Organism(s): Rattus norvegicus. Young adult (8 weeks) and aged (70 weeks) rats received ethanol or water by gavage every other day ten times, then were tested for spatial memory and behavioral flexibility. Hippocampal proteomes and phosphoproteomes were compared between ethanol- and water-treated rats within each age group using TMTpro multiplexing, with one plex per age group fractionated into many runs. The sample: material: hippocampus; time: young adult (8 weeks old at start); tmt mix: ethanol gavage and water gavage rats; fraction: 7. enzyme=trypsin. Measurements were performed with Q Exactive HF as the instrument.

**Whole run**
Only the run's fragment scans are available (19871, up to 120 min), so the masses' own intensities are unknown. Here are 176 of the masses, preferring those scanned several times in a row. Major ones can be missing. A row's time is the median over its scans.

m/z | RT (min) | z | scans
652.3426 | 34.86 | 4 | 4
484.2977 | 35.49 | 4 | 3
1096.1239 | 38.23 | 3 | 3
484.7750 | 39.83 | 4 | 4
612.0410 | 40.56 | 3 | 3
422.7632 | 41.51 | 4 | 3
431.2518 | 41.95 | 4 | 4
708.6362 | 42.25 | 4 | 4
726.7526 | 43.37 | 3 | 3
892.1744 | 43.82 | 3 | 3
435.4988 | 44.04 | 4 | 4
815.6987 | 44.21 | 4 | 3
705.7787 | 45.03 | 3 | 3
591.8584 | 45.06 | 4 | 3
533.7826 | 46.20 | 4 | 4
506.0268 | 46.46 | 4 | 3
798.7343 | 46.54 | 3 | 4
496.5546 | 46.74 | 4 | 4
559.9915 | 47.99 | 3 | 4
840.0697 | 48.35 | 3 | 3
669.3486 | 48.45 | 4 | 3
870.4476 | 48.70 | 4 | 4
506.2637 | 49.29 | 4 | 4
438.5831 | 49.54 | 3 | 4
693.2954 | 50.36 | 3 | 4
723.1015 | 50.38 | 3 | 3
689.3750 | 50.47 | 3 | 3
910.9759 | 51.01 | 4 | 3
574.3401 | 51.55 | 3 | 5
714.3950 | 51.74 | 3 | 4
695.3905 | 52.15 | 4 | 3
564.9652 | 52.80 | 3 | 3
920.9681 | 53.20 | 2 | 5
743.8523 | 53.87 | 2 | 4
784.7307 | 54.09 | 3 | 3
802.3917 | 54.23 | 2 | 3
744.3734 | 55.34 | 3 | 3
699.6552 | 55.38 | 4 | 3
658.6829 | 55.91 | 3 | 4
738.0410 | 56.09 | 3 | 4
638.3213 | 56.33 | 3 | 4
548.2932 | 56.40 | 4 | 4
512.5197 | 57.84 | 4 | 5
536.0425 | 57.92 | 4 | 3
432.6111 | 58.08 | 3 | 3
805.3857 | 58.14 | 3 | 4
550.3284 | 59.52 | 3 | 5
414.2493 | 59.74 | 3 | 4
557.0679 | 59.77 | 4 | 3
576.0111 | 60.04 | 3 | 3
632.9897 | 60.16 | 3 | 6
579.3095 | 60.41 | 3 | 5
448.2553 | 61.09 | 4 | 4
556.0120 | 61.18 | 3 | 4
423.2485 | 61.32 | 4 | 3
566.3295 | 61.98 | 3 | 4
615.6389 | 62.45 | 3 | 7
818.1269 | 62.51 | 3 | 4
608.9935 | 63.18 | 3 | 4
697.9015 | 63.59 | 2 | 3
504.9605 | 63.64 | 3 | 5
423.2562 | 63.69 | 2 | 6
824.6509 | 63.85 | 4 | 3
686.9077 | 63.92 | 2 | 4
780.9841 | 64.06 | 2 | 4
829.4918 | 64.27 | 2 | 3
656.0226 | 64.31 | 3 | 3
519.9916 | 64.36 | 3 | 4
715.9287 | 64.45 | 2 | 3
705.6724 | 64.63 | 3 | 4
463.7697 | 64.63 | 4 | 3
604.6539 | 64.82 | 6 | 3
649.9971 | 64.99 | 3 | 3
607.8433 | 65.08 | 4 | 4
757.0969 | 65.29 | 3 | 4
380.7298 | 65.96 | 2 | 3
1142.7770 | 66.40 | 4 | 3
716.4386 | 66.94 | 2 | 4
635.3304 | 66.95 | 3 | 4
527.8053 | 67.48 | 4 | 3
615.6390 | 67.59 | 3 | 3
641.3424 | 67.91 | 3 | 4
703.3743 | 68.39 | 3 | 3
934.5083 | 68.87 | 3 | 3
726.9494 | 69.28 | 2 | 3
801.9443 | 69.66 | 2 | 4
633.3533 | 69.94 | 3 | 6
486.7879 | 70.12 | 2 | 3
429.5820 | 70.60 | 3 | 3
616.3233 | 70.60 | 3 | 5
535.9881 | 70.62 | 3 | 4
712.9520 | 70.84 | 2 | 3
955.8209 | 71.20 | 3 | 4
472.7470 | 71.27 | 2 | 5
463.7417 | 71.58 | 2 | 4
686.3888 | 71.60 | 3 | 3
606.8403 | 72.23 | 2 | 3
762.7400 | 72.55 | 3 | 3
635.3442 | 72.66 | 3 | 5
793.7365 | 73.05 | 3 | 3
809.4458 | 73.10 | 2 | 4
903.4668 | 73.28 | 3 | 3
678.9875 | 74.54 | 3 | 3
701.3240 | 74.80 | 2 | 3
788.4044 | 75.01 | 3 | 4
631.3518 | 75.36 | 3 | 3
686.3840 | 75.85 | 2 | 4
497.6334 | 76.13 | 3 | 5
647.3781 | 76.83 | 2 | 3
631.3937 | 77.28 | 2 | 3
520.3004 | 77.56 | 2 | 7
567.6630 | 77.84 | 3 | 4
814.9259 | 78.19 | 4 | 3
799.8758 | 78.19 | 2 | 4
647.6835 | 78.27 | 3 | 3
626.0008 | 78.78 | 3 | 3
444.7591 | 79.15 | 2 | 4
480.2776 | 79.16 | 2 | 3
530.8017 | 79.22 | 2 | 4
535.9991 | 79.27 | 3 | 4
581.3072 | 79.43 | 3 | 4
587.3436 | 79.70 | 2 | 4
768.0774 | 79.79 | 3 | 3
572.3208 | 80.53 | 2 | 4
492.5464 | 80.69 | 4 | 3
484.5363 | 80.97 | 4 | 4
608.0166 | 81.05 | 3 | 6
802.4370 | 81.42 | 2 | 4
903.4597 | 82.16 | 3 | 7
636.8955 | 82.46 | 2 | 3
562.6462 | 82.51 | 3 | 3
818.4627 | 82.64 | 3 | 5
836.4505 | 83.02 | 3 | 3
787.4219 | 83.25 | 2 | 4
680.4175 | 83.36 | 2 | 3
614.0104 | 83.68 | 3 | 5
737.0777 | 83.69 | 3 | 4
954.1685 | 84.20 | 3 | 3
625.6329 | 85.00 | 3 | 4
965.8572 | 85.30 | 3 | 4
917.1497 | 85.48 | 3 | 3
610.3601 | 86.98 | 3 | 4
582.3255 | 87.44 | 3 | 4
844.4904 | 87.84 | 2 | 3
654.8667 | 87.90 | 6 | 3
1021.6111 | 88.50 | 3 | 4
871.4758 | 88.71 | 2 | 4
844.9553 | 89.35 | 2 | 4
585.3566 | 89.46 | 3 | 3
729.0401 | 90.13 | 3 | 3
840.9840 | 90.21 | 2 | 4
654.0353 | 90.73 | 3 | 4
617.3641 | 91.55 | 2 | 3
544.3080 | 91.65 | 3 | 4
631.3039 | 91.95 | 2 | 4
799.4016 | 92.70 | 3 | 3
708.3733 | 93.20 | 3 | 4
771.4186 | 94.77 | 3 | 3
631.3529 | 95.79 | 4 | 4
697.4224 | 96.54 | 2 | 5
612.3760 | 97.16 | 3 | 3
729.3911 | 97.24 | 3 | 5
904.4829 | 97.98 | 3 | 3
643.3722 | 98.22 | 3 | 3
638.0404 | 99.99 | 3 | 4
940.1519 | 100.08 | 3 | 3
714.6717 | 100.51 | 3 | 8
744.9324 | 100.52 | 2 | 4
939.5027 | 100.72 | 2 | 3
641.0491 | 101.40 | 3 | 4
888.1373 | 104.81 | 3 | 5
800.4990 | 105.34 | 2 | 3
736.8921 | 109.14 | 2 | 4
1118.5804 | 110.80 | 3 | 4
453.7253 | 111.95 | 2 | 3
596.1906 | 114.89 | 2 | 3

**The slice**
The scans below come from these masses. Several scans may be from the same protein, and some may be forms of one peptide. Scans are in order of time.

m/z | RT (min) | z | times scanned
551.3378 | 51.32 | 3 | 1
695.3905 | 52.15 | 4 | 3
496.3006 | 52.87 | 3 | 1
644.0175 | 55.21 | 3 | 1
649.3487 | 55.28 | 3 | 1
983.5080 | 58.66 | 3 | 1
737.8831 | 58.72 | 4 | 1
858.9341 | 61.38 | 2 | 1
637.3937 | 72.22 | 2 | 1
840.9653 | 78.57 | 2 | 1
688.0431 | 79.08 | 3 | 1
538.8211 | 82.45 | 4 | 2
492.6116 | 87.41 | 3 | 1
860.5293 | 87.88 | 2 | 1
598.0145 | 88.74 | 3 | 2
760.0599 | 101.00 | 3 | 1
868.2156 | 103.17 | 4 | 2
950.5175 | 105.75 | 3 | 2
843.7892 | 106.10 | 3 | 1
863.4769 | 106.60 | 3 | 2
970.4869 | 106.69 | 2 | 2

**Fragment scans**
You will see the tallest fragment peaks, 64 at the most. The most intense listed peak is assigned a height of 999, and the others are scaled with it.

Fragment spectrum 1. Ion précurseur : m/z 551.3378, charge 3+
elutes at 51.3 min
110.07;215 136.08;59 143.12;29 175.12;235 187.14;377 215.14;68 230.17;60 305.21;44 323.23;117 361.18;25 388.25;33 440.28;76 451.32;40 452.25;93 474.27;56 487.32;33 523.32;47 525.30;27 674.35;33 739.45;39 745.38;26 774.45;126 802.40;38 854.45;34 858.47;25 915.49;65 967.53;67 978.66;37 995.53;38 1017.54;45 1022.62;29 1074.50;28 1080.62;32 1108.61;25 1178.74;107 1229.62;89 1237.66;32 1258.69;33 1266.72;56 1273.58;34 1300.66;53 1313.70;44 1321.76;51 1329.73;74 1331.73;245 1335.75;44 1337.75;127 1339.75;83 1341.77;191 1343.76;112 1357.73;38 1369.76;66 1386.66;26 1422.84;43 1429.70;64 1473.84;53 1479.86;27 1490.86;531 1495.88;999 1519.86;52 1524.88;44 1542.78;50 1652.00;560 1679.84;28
Top hit: [+304.2071]-K[+304.2071]LQAELADR (0.90)
Ion assignments:
y1 175.12
y3 361.18
y4 474.27
y6 674.35
y7 802.40
y8 915.49
b3 978.66
b5 1178.74
b8(2+) 739.45
precursor 1652.00
intact tag 305.21

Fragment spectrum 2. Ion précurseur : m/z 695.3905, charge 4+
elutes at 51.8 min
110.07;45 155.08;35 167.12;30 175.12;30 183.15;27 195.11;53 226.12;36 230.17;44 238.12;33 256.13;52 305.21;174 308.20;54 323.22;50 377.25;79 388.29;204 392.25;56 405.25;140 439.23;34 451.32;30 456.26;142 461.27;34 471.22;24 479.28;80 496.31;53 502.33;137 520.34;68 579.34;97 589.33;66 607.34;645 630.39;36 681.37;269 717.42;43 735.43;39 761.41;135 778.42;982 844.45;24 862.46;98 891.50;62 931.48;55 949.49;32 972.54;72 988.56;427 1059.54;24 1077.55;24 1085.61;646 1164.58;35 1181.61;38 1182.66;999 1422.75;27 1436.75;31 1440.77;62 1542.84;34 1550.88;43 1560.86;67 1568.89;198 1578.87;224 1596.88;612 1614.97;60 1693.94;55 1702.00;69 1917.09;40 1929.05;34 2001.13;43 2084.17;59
Top hit: [+304.2071]-SSQPGTSQSK[+304.2071]PPPLPPQPPSR (0.99)
Ion assignments:
y1 175.12
y4 456.26
y6 681.37
y7 778.42
y8 891.50
y9 988.56
y10 1085.61
y11 1182.66
y12 1614.97
y13 1702.00
y15 1917.09
b1 392.25
b2 479.28
b3 607.34
b5 761.41
b6 862.46
b7 949.49
b8 1077.55
b9 1164.58
b10 1596.88
b11 1693.94
b14 2001.13
y4-17 439.23
b2-18 461.27
b3-18 589.33
b6-18 844.45
b7-18 931.48
b8-18 1059.54
b10-18 1578.87
a3 579.34
a10 1568.89
internal PG 155.08
internal PP-28 167.12
internal PP 195.11
internal QP 226.12
internal PGT-18 238.12
internal PGT 256.13
internal PPL 308.20
internal PPPL 405.25
internal PGTSQ 471.22
internal SK[+304.2071]-18 502.33
internal SK[+304.2071] 520.34
internal SQSK[+304.2071] 735.43
intact tag 305.21

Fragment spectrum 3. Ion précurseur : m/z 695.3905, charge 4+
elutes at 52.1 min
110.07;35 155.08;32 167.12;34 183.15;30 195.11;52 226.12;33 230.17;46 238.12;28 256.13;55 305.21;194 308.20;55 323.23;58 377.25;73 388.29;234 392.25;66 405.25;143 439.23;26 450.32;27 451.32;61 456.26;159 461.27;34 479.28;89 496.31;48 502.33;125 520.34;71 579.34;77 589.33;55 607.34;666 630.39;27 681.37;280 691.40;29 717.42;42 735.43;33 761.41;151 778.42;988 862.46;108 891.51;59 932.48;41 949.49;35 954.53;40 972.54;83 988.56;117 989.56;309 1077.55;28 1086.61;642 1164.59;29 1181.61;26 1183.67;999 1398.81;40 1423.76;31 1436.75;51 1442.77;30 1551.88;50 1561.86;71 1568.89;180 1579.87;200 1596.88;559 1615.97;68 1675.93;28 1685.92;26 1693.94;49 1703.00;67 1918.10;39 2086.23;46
Same precursor as scan 2 and at about the same time. The peaks in common include scan 2's b9, b10, b11, y4, y6, y7, y8 and y9.
Top hit: [+304.2071]-SSQPGTSQSK[+304.2071]PPPLPPQPPSR (0.99)
Ion assignments:
y4 456.26
y6 681.37
y7 778.42
y8 891.51
y9 988.56
y18(2+) 1086.61
b1 392.25
b2 479.28
b3 607.34
b5 761.41
b6 862.46
b7 949.49
b8 1077.55
b9 1164.59
b10 1596.88
b11 1693.94
y4-17 439.23
b2-18 461.27
b3-18 589.33
b11-18 1675.93
a3 579.34
a10 1568.89
internal PG 155.08
internal PP-28 167.12
internal PP 195.11
internal QP 226.12
internal PGT-18 238.12
internal PGT 256.13
internal PPL 308.20
internal PPPL 405.25
internal SK[+304.2071]-18 502.33
internal SK[+304.2071] 520.34
internal SQSK[+304.2071] 735.43
intact tag 305.21

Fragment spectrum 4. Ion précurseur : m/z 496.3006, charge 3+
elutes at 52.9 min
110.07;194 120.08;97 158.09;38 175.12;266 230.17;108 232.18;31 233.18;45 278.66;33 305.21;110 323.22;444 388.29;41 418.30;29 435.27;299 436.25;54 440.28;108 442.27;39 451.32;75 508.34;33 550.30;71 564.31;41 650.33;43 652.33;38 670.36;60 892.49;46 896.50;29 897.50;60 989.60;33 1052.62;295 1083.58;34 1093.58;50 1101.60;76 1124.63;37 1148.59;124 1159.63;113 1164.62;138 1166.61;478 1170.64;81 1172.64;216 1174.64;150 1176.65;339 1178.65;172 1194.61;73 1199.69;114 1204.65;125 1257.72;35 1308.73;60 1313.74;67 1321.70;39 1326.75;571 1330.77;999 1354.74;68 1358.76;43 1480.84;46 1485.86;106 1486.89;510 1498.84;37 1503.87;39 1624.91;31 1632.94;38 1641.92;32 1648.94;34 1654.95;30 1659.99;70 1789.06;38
Top hit: [+304.2071]-AK[+304.2071]EDFLR (0.85); else [+304.2071]-EAK[+304.2071]DFLR (0.05)
Different peptides fit this precursor.
Ion assignments, taking the likeliest candidate:
y1 175.12
y3 435.27
y4 550.30
b4 1052.62
b5 1199.69
y1-17 158.09
precursor 1486.89
imm F 120.08
intact tag 305.21

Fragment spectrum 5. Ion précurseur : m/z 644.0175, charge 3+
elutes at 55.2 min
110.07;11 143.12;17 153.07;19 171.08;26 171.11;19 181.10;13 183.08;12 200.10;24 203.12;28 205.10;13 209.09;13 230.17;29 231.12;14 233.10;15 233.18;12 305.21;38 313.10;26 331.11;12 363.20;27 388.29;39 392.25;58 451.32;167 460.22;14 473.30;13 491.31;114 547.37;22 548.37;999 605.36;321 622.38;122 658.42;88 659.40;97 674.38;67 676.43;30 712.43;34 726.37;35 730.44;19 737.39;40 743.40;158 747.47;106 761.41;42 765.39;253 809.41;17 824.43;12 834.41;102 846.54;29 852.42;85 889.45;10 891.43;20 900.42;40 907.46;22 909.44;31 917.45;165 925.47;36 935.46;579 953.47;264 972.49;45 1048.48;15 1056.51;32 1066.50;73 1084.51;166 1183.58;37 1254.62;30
Top hit: [+304.2071]-SVNC[+57.0215]STMVAQPK[+304.2071] (0.99)
Ion assignments:
y1 451.32
y2 548.37
y3 676.43
y4 747.47
y5 846.54
b1 392.25
b2 491.31
b3 605.36
b4 765.39
b5 852.42
b6 953.47
b7 1084.51
b8 1183.58
b9 1254.62
y3-18 658.42
y3-17 659.40
y4-17 730.44
b2-18 473.30
b5-18 834.41
b6-18 935.46
b7-18 1066.50
a4 737.39
a5 824.43
a6 925.47
a7 1056.51
internal VA-28 143.12
internal VA 171.11
internal AQ 200.10
internal MV-28 203.12
internal TM-28 205.10
internal MV 231.12
internal TM 233.10
intact tag 305.21

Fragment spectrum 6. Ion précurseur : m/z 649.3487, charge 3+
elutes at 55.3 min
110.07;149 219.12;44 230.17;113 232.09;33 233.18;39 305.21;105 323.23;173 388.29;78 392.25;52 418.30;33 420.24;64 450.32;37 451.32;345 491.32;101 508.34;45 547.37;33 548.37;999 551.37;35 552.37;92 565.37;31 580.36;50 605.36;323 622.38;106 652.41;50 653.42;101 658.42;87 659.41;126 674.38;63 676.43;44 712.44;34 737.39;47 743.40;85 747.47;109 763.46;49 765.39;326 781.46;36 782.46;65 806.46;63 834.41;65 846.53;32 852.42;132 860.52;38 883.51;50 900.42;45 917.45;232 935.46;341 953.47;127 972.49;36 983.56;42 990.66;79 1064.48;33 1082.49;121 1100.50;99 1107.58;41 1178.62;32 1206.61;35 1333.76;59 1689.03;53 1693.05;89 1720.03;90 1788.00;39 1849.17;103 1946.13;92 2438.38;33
Relative to scan 5, this peptide measures about 15.99 Da heavier. Recurring here: that scan's b4, b5, b6, y1, y2, y3, y4 and y5. Shifted by that mass: that scan's b7 to 1100.50.
Top hit: [+304.2071]-SVNC[+57.0215]STM[+15.9949]VAQPK[+304.2071] (0.99)
Ion assignments:
y1 451.32
y2 548.37
y3 676.43
y4 747.47
y5 846.53
b1 392.25
b2 491.32
b3 605.36
b4 765.39
b5 852.42
b6 953.47
b7 1100.50
y3-18 658.42
y3-17 659.41
b5-18 834.41
b6-18 935.46
b7-18 1082.49
b9-64 1206.61
a4 737.39
intact tag 305.21

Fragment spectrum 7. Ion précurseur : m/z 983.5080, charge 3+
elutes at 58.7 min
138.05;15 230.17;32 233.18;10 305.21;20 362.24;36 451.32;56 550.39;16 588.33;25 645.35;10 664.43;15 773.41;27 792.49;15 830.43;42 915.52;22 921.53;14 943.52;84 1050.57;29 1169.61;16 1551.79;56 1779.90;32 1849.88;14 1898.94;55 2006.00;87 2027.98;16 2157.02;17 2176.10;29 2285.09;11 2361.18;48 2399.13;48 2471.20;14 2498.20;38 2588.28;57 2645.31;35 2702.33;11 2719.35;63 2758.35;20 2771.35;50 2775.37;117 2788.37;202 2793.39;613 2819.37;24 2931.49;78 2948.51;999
Top hit: [+304.2071]-GPEGQGLPEVETREDEEQNVK[+304.2071] (0.99)
Ion assignments:
y1 451.32
y2 550.39
y3 664.43
y4 792.49
y5 921.53
y6 1050.57
y10 1551.79
y12 1779.90
y14 2006.00
y16 2176.10
y18 2361.18
b1 362.24
b3 588.33
b4 645.35
b5 773.41
b6 830.43
b7 943.52
b9 1169.61
b15 1898.94
b16 2027.98
b17 2157.02
b18 2285.09
b19 2399.13
b20 2498.20
a7 915.52
precursor 2948.51
intact tag 305.21

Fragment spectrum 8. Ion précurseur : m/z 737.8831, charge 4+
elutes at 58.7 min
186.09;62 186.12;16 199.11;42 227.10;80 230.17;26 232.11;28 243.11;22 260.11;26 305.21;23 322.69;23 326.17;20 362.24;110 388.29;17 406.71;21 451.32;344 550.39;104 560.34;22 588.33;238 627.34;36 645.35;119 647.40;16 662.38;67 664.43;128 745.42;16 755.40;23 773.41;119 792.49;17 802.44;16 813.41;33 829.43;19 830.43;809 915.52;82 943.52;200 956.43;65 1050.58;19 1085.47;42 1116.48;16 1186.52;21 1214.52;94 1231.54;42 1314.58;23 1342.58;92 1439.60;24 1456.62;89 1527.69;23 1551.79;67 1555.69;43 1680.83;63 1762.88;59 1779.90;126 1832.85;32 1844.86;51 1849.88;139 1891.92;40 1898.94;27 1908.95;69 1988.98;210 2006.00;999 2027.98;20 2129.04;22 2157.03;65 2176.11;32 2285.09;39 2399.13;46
Same neutral mass as scan 7, at another charge and at about the same time. The peaks in common include scan 7's y2, y3, y4, y6, y10, y12, y14 and y16.
Top hit: [+304.2071]-GPEGQGLPEVETREDEEQNVK[+304.2071] (0.99)
Ion assignments:
y1 451.32
y2 550.39
y3 664.43
y4 792.49
y6 1050.58
y10 1551.79
y11 1680.83
y12 1779.90
y13 1908.95
y14 2006.00
y16 2176.11
b1 362.24
b3 588.33
b4 645.35
b5 773.41
b6 830.43
b7 943.52
b15 1898.94
b16 2027.98
b17 2157.03
b18 2285.09
b19 2399.13
y3-17 647.40
y12-17 1762.88
y13-17 1891.92
y14-17 1988.98
b4-18 627.34
b5-18 755.40
b6-17 813.41
a3 560.34
a5 745.42
a6 802.44
a7 915.52
a17 2129.04
internal GQ 186.09
internal PE-28 199.11
internal PE 227.10
internal QN 243.11
internal PEV 326.17
intact tag 305.21

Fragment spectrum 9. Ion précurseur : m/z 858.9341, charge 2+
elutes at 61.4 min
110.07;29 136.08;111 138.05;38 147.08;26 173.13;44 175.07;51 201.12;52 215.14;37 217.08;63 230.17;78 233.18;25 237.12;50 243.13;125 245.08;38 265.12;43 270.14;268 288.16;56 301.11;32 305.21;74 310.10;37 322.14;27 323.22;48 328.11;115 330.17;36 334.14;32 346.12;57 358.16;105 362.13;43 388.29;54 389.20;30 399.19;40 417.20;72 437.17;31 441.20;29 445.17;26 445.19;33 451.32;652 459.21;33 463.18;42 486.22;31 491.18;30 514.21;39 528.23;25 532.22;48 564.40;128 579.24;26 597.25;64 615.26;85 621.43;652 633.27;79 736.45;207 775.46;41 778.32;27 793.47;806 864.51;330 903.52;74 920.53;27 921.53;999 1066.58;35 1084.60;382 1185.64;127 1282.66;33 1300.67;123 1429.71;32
Top hit: SSLEDTYGAGDGLK[+304.2071] (0.99)
Ion assignments:
y1 451.32
y2 564.40
y3 621.43
y4 736.45
y5 793.47
y6 864.51
y7 921.53
y8 1084.60
y9 1185.64
y10 1300.67
y11 1429.71
b2 175.07
b3 288.16
b4 417.20
b5 532.22
b6 633.27
y5-18 775.46
y7-18 903.52
y8-18 1066.58
y10-18 1282.66
b3-18 270.14
b4-18 399.19
b5-18 514.21
b6-18 615.26
b7-18 778.32
a2 147.08
a4 389.20
internal SL-28 173.13
internal SL 201.12
internal LE-28 215.14
internal DT 217.08
internal TY-28 237.12
internal LE 243.13
internal ED 245.08
internal TY 265.12
internal GAGD 301.11
internal TYG 322.14
internal EDT-18 328.11
internal SLE 330.17
internal EDT 346.12
internal LED 358.16
internal DTYG 437.17
internal SLED 445.19
internal LEDT 459.21
imm Y 136.08
intact tag 305.21

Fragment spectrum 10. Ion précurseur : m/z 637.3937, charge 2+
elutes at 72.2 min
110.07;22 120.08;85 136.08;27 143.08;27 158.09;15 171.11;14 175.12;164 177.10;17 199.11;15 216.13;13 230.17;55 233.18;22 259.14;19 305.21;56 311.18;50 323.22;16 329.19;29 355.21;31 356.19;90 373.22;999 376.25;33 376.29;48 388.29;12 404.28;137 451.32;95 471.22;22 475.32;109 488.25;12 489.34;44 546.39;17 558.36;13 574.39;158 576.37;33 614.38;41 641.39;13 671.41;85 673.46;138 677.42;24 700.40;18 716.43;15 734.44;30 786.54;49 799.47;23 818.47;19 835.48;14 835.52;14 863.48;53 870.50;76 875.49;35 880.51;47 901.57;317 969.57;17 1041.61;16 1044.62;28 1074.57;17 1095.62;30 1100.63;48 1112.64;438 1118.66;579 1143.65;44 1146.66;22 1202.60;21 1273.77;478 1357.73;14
Top hit: [+304.2071]-GLVVLSPER (0.90)
Ion assignments:
y1 175.12
y4 488.25
y6 700.40
y7 799.47
b2 475.32
b3 574.39
b4 673.46
b5 786.54
y1-17 158.09
y4-17 471.22
a3 546.39
precursor 1273.77
intact tag 305.21

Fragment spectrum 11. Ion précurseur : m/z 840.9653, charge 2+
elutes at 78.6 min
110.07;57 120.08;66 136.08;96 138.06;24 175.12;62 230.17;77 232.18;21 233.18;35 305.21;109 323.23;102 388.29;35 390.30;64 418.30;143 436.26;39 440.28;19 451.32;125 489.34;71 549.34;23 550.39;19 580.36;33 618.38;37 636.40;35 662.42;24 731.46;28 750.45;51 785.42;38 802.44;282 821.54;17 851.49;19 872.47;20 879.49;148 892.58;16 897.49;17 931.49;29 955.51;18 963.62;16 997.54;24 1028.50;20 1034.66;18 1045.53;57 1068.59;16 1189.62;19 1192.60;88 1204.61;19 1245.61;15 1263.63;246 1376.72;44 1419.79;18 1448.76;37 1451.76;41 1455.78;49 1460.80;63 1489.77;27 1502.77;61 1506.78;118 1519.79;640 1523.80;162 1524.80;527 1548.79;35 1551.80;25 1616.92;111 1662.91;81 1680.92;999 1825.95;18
Top hit: [+304.2071]-IAFNEPGSSLVSR (0.99)
Ion assignments:
y1 175.12
y8 802.44
y9 931.49
y10 1045.53
y11 1192.60
y12 1263.63
b1 418.30
b2 489.34
b3 636.40
b4 750.45
b5 879.49
b11 1419.79
y8-17 785.42
y10-17 1028.50
b9-18 1189.62
a1 390.30
a5 851.49
precursor 1680.92
imm F 120.08
intact tag 305.21

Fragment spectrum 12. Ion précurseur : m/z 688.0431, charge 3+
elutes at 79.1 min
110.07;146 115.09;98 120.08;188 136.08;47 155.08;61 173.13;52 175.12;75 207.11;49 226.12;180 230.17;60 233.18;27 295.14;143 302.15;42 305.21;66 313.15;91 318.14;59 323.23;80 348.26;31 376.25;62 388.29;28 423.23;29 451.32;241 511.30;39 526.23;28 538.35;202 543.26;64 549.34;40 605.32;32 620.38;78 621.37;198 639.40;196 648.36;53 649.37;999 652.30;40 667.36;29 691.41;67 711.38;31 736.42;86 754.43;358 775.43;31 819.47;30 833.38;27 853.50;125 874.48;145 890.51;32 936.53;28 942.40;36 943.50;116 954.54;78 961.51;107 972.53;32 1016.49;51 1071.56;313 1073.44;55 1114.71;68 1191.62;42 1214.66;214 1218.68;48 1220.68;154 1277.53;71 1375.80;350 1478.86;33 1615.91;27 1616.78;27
Top hit: [+304.2071]-AC[+57.0215]IPQSFTVDTSK[+304.2071] (0.99)
Ion assignments:
y1 451.32
y2 538.35
y3 639.40
y4 754.43
y5 853.50
y6 954.54
b1 376.25
b3 649.37
b5 874.48
b6 961.51
y4-18 736.42
y6-18 936.53
b6-18 943.50
b8-18 1191.62
a1 348.26
a3 621.37
internal PQ 226.12
internal PQS-18 295.14
internal PQS 313.15
imm F 120.08
intact tag 305.21

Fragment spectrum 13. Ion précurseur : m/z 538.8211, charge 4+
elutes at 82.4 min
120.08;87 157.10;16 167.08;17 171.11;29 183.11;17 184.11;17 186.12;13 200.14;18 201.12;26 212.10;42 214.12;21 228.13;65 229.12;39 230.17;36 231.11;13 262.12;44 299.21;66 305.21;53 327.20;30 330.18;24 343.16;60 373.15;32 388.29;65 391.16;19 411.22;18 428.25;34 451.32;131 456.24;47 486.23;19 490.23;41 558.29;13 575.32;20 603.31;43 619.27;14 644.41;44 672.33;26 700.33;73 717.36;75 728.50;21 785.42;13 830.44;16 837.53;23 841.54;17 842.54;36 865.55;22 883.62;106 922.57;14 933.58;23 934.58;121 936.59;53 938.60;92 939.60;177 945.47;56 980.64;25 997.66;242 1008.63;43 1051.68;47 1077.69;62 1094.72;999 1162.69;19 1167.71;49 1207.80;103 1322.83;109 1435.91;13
Top hit: LGGVEFNIDLPNK[+304.2071]K[+304.2071] (0.99)
Ion assignments:
y1 451.32
y2 883.62
y3 997.66
y4 1094.72
y5 1207.80
y6 1322.83
y7 1435.91
b2 171.11
b3 228.13
b4 327.20
b5 456.24
b6 603.31
b7 717.36
b8 830.44
b9 945.47
y3-17 980.64
y4-17 1077.69
b7-17 700.33
a3 200.14
a4 299.21
a5 428.25
a6 575.32
internal GV 157.10
internal PN-28 184.11
internal VE-28 201.12
internal PN 212.10
internal GGV 214.12
internal VE 229.12
internal FN 262.12
internal NID 343.16
internal EFN-18 373.15
internal EFN 391.16
internal VEFN 490.23
internal PNK[+304.2071] 644.41
imm F 120.08
intact tag 305.21

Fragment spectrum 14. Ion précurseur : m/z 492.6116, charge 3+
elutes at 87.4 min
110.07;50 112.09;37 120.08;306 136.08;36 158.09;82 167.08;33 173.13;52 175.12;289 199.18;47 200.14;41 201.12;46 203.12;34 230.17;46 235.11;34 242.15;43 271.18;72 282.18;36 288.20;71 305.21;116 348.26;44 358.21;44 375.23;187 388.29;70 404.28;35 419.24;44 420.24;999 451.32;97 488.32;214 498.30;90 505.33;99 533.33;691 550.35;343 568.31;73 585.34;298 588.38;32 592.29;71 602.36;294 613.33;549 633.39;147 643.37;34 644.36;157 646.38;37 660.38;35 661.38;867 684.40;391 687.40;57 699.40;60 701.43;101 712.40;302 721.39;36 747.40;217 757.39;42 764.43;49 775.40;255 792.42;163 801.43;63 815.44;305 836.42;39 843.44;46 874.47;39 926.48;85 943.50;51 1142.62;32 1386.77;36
Top hit: [+304.2071]-DLQMVN[-17.0265]ISLR (0.70); else none of these (0.30)
Ion assignments:
y1 175.12
y2 288.20
y3 375.23
y4 488.32
y5 585.34
y6 684.40
y7 815.44
y8 943.50
b1 420.24
b2 533.33
b3 661.38
b4 792.42
y1-17 158.09
y2-17 271.18
y3-17 358.21
y5-17 568.31
y8-17 926.48
b3-18 643.37
b3-17 644.36
b4-17 775.40
b5-17 874.47
a2 505.33
a3 633.39
a4 764.43
internal IS-28 173.13
internal IS 201.12
internal LQ 242.15
imm R-17 112.09
intact tag 305.21

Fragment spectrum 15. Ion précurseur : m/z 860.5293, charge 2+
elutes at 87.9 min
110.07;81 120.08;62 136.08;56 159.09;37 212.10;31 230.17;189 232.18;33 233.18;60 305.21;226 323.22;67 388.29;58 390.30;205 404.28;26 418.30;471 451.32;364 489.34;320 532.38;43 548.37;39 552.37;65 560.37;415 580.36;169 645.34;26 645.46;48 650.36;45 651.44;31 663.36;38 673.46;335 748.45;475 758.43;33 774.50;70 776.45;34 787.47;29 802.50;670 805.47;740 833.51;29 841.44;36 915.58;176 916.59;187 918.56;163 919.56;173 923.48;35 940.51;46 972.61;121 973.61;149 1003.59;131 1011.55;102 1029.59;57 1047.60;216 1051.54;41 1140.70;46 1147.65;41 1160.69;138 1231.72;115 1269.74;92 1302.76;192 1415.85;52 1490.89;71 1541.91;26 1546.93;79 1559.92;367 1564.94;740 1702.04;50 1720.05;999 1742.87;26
Top hit: [+304.2071]-IAALELGPAEK[+304.2071] (0.99)
Ion assignments:
y1 451.32
y2 580.36
y4 748.45
y5 805.47
y6 918.56
y7 1047.60
y8 1160.69
y9 1231.72
y10 1302.76
b1 418.30
b2 489.34
b3 560.37
b4 673.46
b5 802.50
b6 915.58
b7 972.61
b9 1140.70
b10 1269.74
y5-18 787.47
y7-18 1029.59
a1 390.30
a3 532.38
a4 645.46
a5 774.50
precursor 1720.05
intact tag 305.21
b6 isotope 916.59
y6 isotope 919.56
b7 isotope 973.61

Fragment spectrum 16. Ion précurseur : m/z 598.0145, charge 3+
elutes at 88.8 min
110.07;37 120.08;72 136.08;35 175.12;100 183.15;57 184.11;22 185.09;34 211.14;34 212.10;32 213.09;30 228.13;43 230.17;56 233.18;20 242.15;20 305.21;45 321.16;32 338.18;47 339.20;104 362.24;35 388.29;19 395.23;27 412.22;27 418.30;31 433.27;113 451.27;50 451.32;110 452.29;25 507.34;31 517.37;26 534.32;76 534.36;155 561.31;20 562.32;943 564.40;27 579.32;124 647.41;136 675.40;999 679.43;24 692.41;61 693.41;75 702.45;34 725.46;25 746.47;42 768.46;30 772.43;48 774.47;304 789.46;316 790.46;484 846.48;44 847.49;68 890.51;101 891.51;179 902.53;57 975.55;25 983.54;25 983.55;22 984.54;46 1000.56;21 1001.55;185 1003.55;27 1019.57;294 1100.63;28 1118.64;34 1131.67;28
Top hit: [+304.2071]-GAELVQTPLQLYR (0.99)
Ion assignments:
y1 175.12
y2 338.18
y3 451.27
y4 579.32
y5 692.41
y6 789.46
y6(2+) 395.23
y7 890.51
b1 362.24
b2 433.27
b3 562.32
b4 675.40
b5 774.47
b6 902.53
b8 1100.63
y2-17 321.16
y4-18 561.31
y6-17 772.43
y8-18 1000.56
a3 534.32
a4 647.41
a5 746.47
internal PL-28 183.15
internal PL 211.14
internal VQ 228.13
internal LQ 242.15
internal PLQ 339.20
internal PLQL 452.29
imm Y 136.08
intact tag 305.21

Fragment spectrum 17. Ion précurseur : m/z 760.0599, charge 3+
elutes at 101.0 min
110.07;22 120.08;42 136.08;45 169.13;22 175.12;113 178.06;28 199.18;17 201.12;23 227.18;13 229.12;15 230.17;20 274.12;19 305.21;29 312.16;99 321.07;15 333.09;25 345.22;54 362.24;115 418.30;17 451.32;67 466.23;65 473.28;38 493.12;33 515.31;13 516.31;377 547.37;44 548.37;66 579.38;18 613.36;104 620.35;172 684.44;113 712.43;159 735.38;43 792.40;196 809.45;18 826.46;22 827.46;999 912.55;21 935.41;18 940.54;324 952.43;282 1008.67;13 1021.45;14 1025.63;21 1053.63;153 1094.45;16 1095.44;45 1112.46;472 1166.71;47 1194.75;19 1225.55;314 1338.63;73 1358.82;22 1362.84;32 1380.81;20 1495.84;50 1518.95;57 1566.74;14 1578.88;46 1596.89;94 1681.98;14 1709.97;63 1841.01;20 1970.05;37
Top hit: [+304.2071]-GPGPVDLLLC[+57.0215]C[+57.0215]GDFQAVR (0.99)
Ion assignments:
y1 175.12
y3 345.22
y4 473.28
y5 620.35
y6 735.38
y7 792.40
y8 952.43
y9 1112.46
y10 1225.55
y11 1338.63
y13 1566.74
b1 362.24
b3 516.31
b4 613.36
b5 712.43
b6 827.46
b7 940.54
b8 1053.63
b9 1166.71
y8-17 935.41
y9-18 1094.45
y9-17 1095.44
b6-18 809.45
a5 684.44
a7 912.55
a8 1025.63
internal LL-28 199.18
internal DL-28 201.12
internal LL 227.18
internal DL 229.12
internal LC[+57.0215] 274.12
internal PVD 312.16
internal C[+57.0215]C[+57.0215] 321.07
internal C[+57.0215]GD 333.09
internal PGPVD 466.23
internal C[+57.0215]C[+57.0215]GD 493.12
imm F 120.08
intact tag 305.21

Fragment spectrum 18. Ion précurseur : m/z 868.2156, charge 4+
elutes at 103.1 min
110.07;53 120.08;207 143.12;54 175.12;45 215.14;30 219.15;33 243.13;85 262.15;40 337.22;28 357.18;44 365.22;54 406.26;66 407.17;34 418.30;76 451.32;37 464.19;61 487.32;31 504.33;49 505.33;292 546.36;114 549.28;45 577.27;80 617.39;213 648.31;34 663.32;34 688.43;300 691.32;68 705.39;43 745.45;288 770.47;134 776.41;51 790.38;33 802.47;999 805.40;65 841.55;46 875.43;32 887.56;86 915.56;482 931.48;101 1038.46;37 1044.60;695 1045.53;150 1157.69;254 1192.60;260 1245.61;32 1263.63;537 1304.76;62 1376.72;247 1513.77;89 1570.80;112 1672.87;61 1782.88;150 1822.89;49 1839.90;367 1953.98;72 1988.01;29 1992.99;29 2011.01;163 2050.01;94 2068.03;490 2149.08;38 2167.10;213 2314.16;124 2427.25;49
Compared with scan 11, the neutral mass is about 1788.92 Da heavier. The peaks in common include scan 11's b1, y1, y9, y10, y11 and y12.
Top hit: [+304.2071]-IQAAGGIELFVGGIGPDGHIAFNEPGSSLVSR (0.99)
Ion assignments:
y1 175.12
y2 262.15
y7 705.39
y9 931.48
y10 1045.53
y11 1192.60
y12 1263.63
y13 1376.72
y14 1513.77
y15 1570.80
y17 1782.88
y18 1839.90
b1 418.30
b2 546.36
b3 617.39
b4 688.43
b5 745.45
b6 802.47
b7 915.56
b8 1044.60
b9 1157.69
b10 1304.76
y12-18 1245.61
y18-17 1822.89
y20-17 1992.99
y21-17 2050.01
y22-17 2149.08
a7 887.56
internal IE-28 215.14
internal IE 243.13
internal GGIE 357.18
internal PDGH 407.17
imm H 110.07
imm F 120.08

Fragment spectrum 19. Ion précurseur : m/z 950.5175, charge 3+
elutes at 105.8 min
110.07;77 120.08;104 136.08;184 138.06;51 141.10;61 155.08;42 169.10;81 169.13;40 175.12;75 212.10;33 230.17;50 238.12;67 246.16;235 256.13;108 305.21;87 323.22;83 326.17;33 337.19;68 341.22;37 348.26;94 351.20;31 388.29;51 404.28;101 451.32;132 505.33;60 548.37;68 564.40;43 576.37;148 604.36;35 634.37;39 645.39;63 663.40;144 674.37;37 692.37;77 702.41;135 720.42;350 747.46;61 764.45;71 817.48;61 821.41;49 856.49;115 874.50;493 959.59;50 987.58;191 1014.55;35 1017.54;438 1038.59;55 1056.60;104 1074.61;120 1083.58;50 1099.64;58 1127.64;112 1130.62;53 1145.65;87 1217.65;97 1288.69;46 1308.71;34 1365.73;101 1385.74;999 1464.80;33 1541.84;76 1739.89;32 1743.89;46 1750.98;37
Top hit: [+304.2071]-VTASGPGLSAYGVPASLPVEFAIDAR (0.99)
Ion assignments:
y1 175.12
y2 246.16
y6 692.37
y7 821.41
y9 1017.54
y10 1130.62
y11 1217.65
y12 1288.69
y13 1385.74
y15 1541.84
b1 404.28
b2 505.33
b3 576.37
b4 663.40
b5 720.42
b6 817.48
b7 874.50
b8 987.58
b9 1074.61
b10 1145.65
b11 1308.71
b12 1365.73
b13 1464.80
b4-18 645.39
b5-18 702.41
b7-18 856.49
b9-18 1056.60
b10-18 1127.64
a3 548.37
a8 959.59
internal PA-28 141.10
internal GP 155.08
internal PA 169.10
internal GPG 212.10
internal PAS-18 238.12
internal PAS 256.13
internal PVE 326.17
imm F 120.08
imm Y 136.08
intact tag 305.21

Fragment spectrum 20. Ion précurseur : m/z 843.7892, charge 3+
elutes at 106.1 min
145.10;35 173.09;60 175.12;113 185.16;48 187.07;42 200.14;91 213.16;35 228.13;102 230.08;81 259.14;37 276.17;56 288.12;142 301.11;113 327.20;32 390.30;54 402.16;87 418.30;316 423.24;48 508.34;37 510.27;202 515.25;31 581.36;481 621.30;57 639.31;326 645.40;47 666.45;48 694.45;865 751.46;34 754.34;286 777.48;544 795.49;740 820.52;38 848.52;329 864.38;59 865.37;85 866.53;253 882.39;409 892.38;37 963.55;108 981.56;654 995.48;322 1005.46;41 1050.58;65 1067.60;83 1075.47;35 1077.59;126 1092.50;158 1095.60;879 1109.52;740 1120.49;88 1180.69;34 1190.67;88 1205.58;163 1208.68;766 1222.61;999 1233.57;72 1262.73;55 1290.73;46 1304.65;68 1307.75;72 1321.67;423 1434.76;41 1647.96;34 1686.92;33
Top hit: [+304.2071]-IYLTADNLVLNLQDESFTR (0.99)
Ion assignments:
y1 175.12
y2 276.17
y3 423.24
y4 510.27
y5 639.31
y6 754.34
y7 882.39
y8 995.48
y9 1109.52
y10 1222.61
y11 1321.67
y12 1434.76
b1 418.30
b2 581.36
b3 694.45
b4 795.49
b5 866.53
b6 981.56
b7 1095.60
b8 1208.68
b9 1307.75
b12 1647.96
y2-17 259.14
y5-18 621.30
y7-18 864.38
y7-17 865.37
y9-17 1092.50
y10-17 1205.58
y11-17 1304.65
b4-18 777.48
b5-18 848.52
b6-18 963.55
b7-18 1077.59
b8-18 1190.67
b9-17 1290.73
a1 390.30
a3 666.45
a7 1067.60
a8 1180.69
internal TA-28 145.10
internal TA 173.09
internal LV-28 185.16
internal AD 187.07
internal NL-28 200.14
internal LV 213.16
internal NL 228.13
internal DN 230.08
internal TAD 288.12
internal ADN 301.11
internal NLV 327.20
internal TADN 402.16

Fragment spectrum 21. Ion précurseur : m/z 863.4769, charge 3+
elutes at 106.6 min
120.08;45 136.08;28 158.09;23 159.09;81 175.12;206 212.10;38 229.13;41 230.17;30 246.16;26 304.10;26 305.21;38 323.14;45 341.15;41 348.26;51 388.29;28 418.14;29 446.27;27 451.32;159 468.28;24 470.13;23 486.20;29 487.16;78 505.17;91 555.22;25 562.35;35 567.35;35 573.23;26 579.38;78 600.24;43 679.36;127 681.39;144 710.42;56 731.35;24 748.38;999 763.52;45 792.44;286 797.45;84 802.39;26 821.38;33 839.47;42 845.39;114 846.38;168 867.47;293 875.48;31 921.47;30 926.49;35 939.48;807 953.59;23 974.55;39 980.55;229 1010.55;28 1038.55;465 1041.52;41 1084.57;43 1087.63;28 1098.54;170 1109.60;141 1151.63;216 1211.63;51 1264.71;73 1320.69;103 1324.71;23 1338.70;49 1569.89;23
Top hit: [+304.2071]-TASDLM[+15.9949]VLLLLGDESMQK[+304.2071] (0.99)
Ion assignments:
y1 451.32
y2 579.38
y3 710.42
y4 797.45
y5 926.49
y6 1041.52
y7 1098.54
y8 1211.63
y9 1324.71
b4 679.36
b5 792.44
b6 939.48
b7 1038.55
b8 1151.63
b9 1264.71
y2-17 562.35
b6-64 875.48
b6-18 921.47
b7-64 974.55
b8-64 1087.63
a7 1010.55
intact tag 305.21

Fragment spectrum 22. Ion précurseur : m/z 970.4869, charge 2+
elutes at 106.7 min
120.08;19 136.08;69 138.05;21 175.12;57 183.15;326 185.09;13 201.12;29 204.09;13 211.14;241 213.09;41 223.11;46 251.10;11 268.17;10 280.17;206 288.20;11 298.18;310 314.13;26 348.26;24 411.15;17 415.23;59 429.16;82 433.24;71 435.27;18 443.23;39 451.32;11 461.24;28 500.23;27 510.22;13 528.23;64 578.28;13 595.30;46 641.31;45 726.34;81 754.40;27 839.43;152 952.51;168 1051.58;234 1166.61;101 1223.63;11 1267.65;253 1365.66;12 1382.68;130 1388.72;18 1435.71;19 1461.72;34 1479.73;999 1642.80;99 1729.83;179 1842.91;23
Top hit: no confident match

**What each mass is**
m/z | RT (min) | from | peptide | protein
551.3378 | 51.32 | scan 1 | [+304.2071]-K[+304.2071]LQAELADR | Adam15
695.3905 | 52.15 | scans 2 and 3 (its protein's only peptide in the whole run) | [+304.2071]-SSQPGTSQSK[+304.2071]PPPLPPQPPSR | Asap2 (rests on one peptide)
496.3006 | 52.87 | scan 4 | [+304.2071]-AK[+304.2071]EDFLR | Prkacb
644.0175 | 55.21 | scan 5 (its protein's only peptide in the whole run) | [+304.2071]-SVNC[+57.0215]STMVAQPK[+304.2071] | Septin7 (rests on one peptide)
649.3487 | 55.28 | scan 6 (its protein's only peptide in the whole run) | [+304.2071]-SVNC[+57.0215]STM[+15.9949]VAQPK[+304.2071] | Septin7 (rests on one peptide)
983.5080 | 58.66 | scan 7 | [+304.2071]-GPEGQGLPEVETREDEEQNVK[+304.2071] | Ccdc93
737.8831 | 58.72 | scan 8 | [+304.2071]-GPEGQGLPEVETREDEEQNVK[+304.2071] | Ccdc93
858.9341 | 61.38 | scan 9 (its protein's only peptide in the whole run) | SSLEDTYGAGDGLK[+304.2071] | Iqsec2 (rests on one peptide)
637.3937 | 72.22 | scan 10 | [+304.2071]-GLVVLSPER | Adam15
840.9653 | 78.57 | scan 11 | [+304.2071]-IAFNEPGSSLVSR | Gnpda1
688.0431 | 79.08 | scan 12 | [+304.2071]-AC[+57.0215]IPQSFTVDTSK[+304.2071] | Flnb
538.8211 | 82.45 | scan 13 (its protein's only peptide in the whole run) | LGGVEFNIDLPNK[+304.2071]K[+304.2071] | Atox1 (rests on one peptide)
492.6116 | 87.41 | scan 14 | [+304.2071]-DLQMVN[-17.0265]ISLR (uncertain) | Phb2, if the peptide is right
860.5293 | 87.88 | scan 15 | [+304.2071]-IAALELGPAEK[+304.2071] | Rap1gds1
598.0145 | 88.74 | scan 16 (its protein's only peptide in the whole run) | [+304.2071]-GAELVQTPLQLYR | Lyrm9 (rests on one peptide)
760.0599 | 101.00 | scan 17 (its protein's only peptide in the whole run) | [+304.2071]-GPGPVDLLLC[+57.0215]C[+57.0215]GDFQAVR | Dbr1 (rests on one peptide)
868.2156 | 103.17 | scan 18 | [+304.2071]-IQAAGGIELFVGGIGPDGHIAFNEPGSSLVSR | Gnpda1
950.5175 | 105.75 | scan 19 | [+304.2071]-VTASGPGLSAYGVPASLPVEFAIDAR | Flnb
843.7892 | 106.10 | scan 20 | [+304.2071]-IYLTADNLVLNLQDESFTR | Phb2
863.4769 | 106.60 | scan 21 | [+304.2071]-TASDLM[+15.9949]VLLLLGDESMQK[+304.2071] | Rap1gds1
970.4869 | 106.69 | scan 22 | unknown | -

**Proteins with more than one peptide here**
- Scans 1 and 10: 2 peptides of Disintegrin and metalloproteinase domain-containing protein 15 (Adam15, Q9QYV0). These scans cover residues 142-150 and 783-791 of its 864 residues.
- Scans 11 and 18: 2 peptides of Glucosamine-6-phosphate isomerase (Gnpda1, A0A8I6AB87). These scans cover residues 224-255 of its 388 residues.
- Scans 12 and 19: 2 peptides of Filamin B (Flnb, A0A0G2JXT8). These scans cover residues 1437-1449 and 1520-1545 of its 2602 residues.
- Scans 15 and 21: 2 peptides of Rap1 GTPase-GDP dissociation stimulator 1 (Rap1gds1, A0A0G2K1D2). These scans cover residues 291-308 and 517-527 of its 607 residues.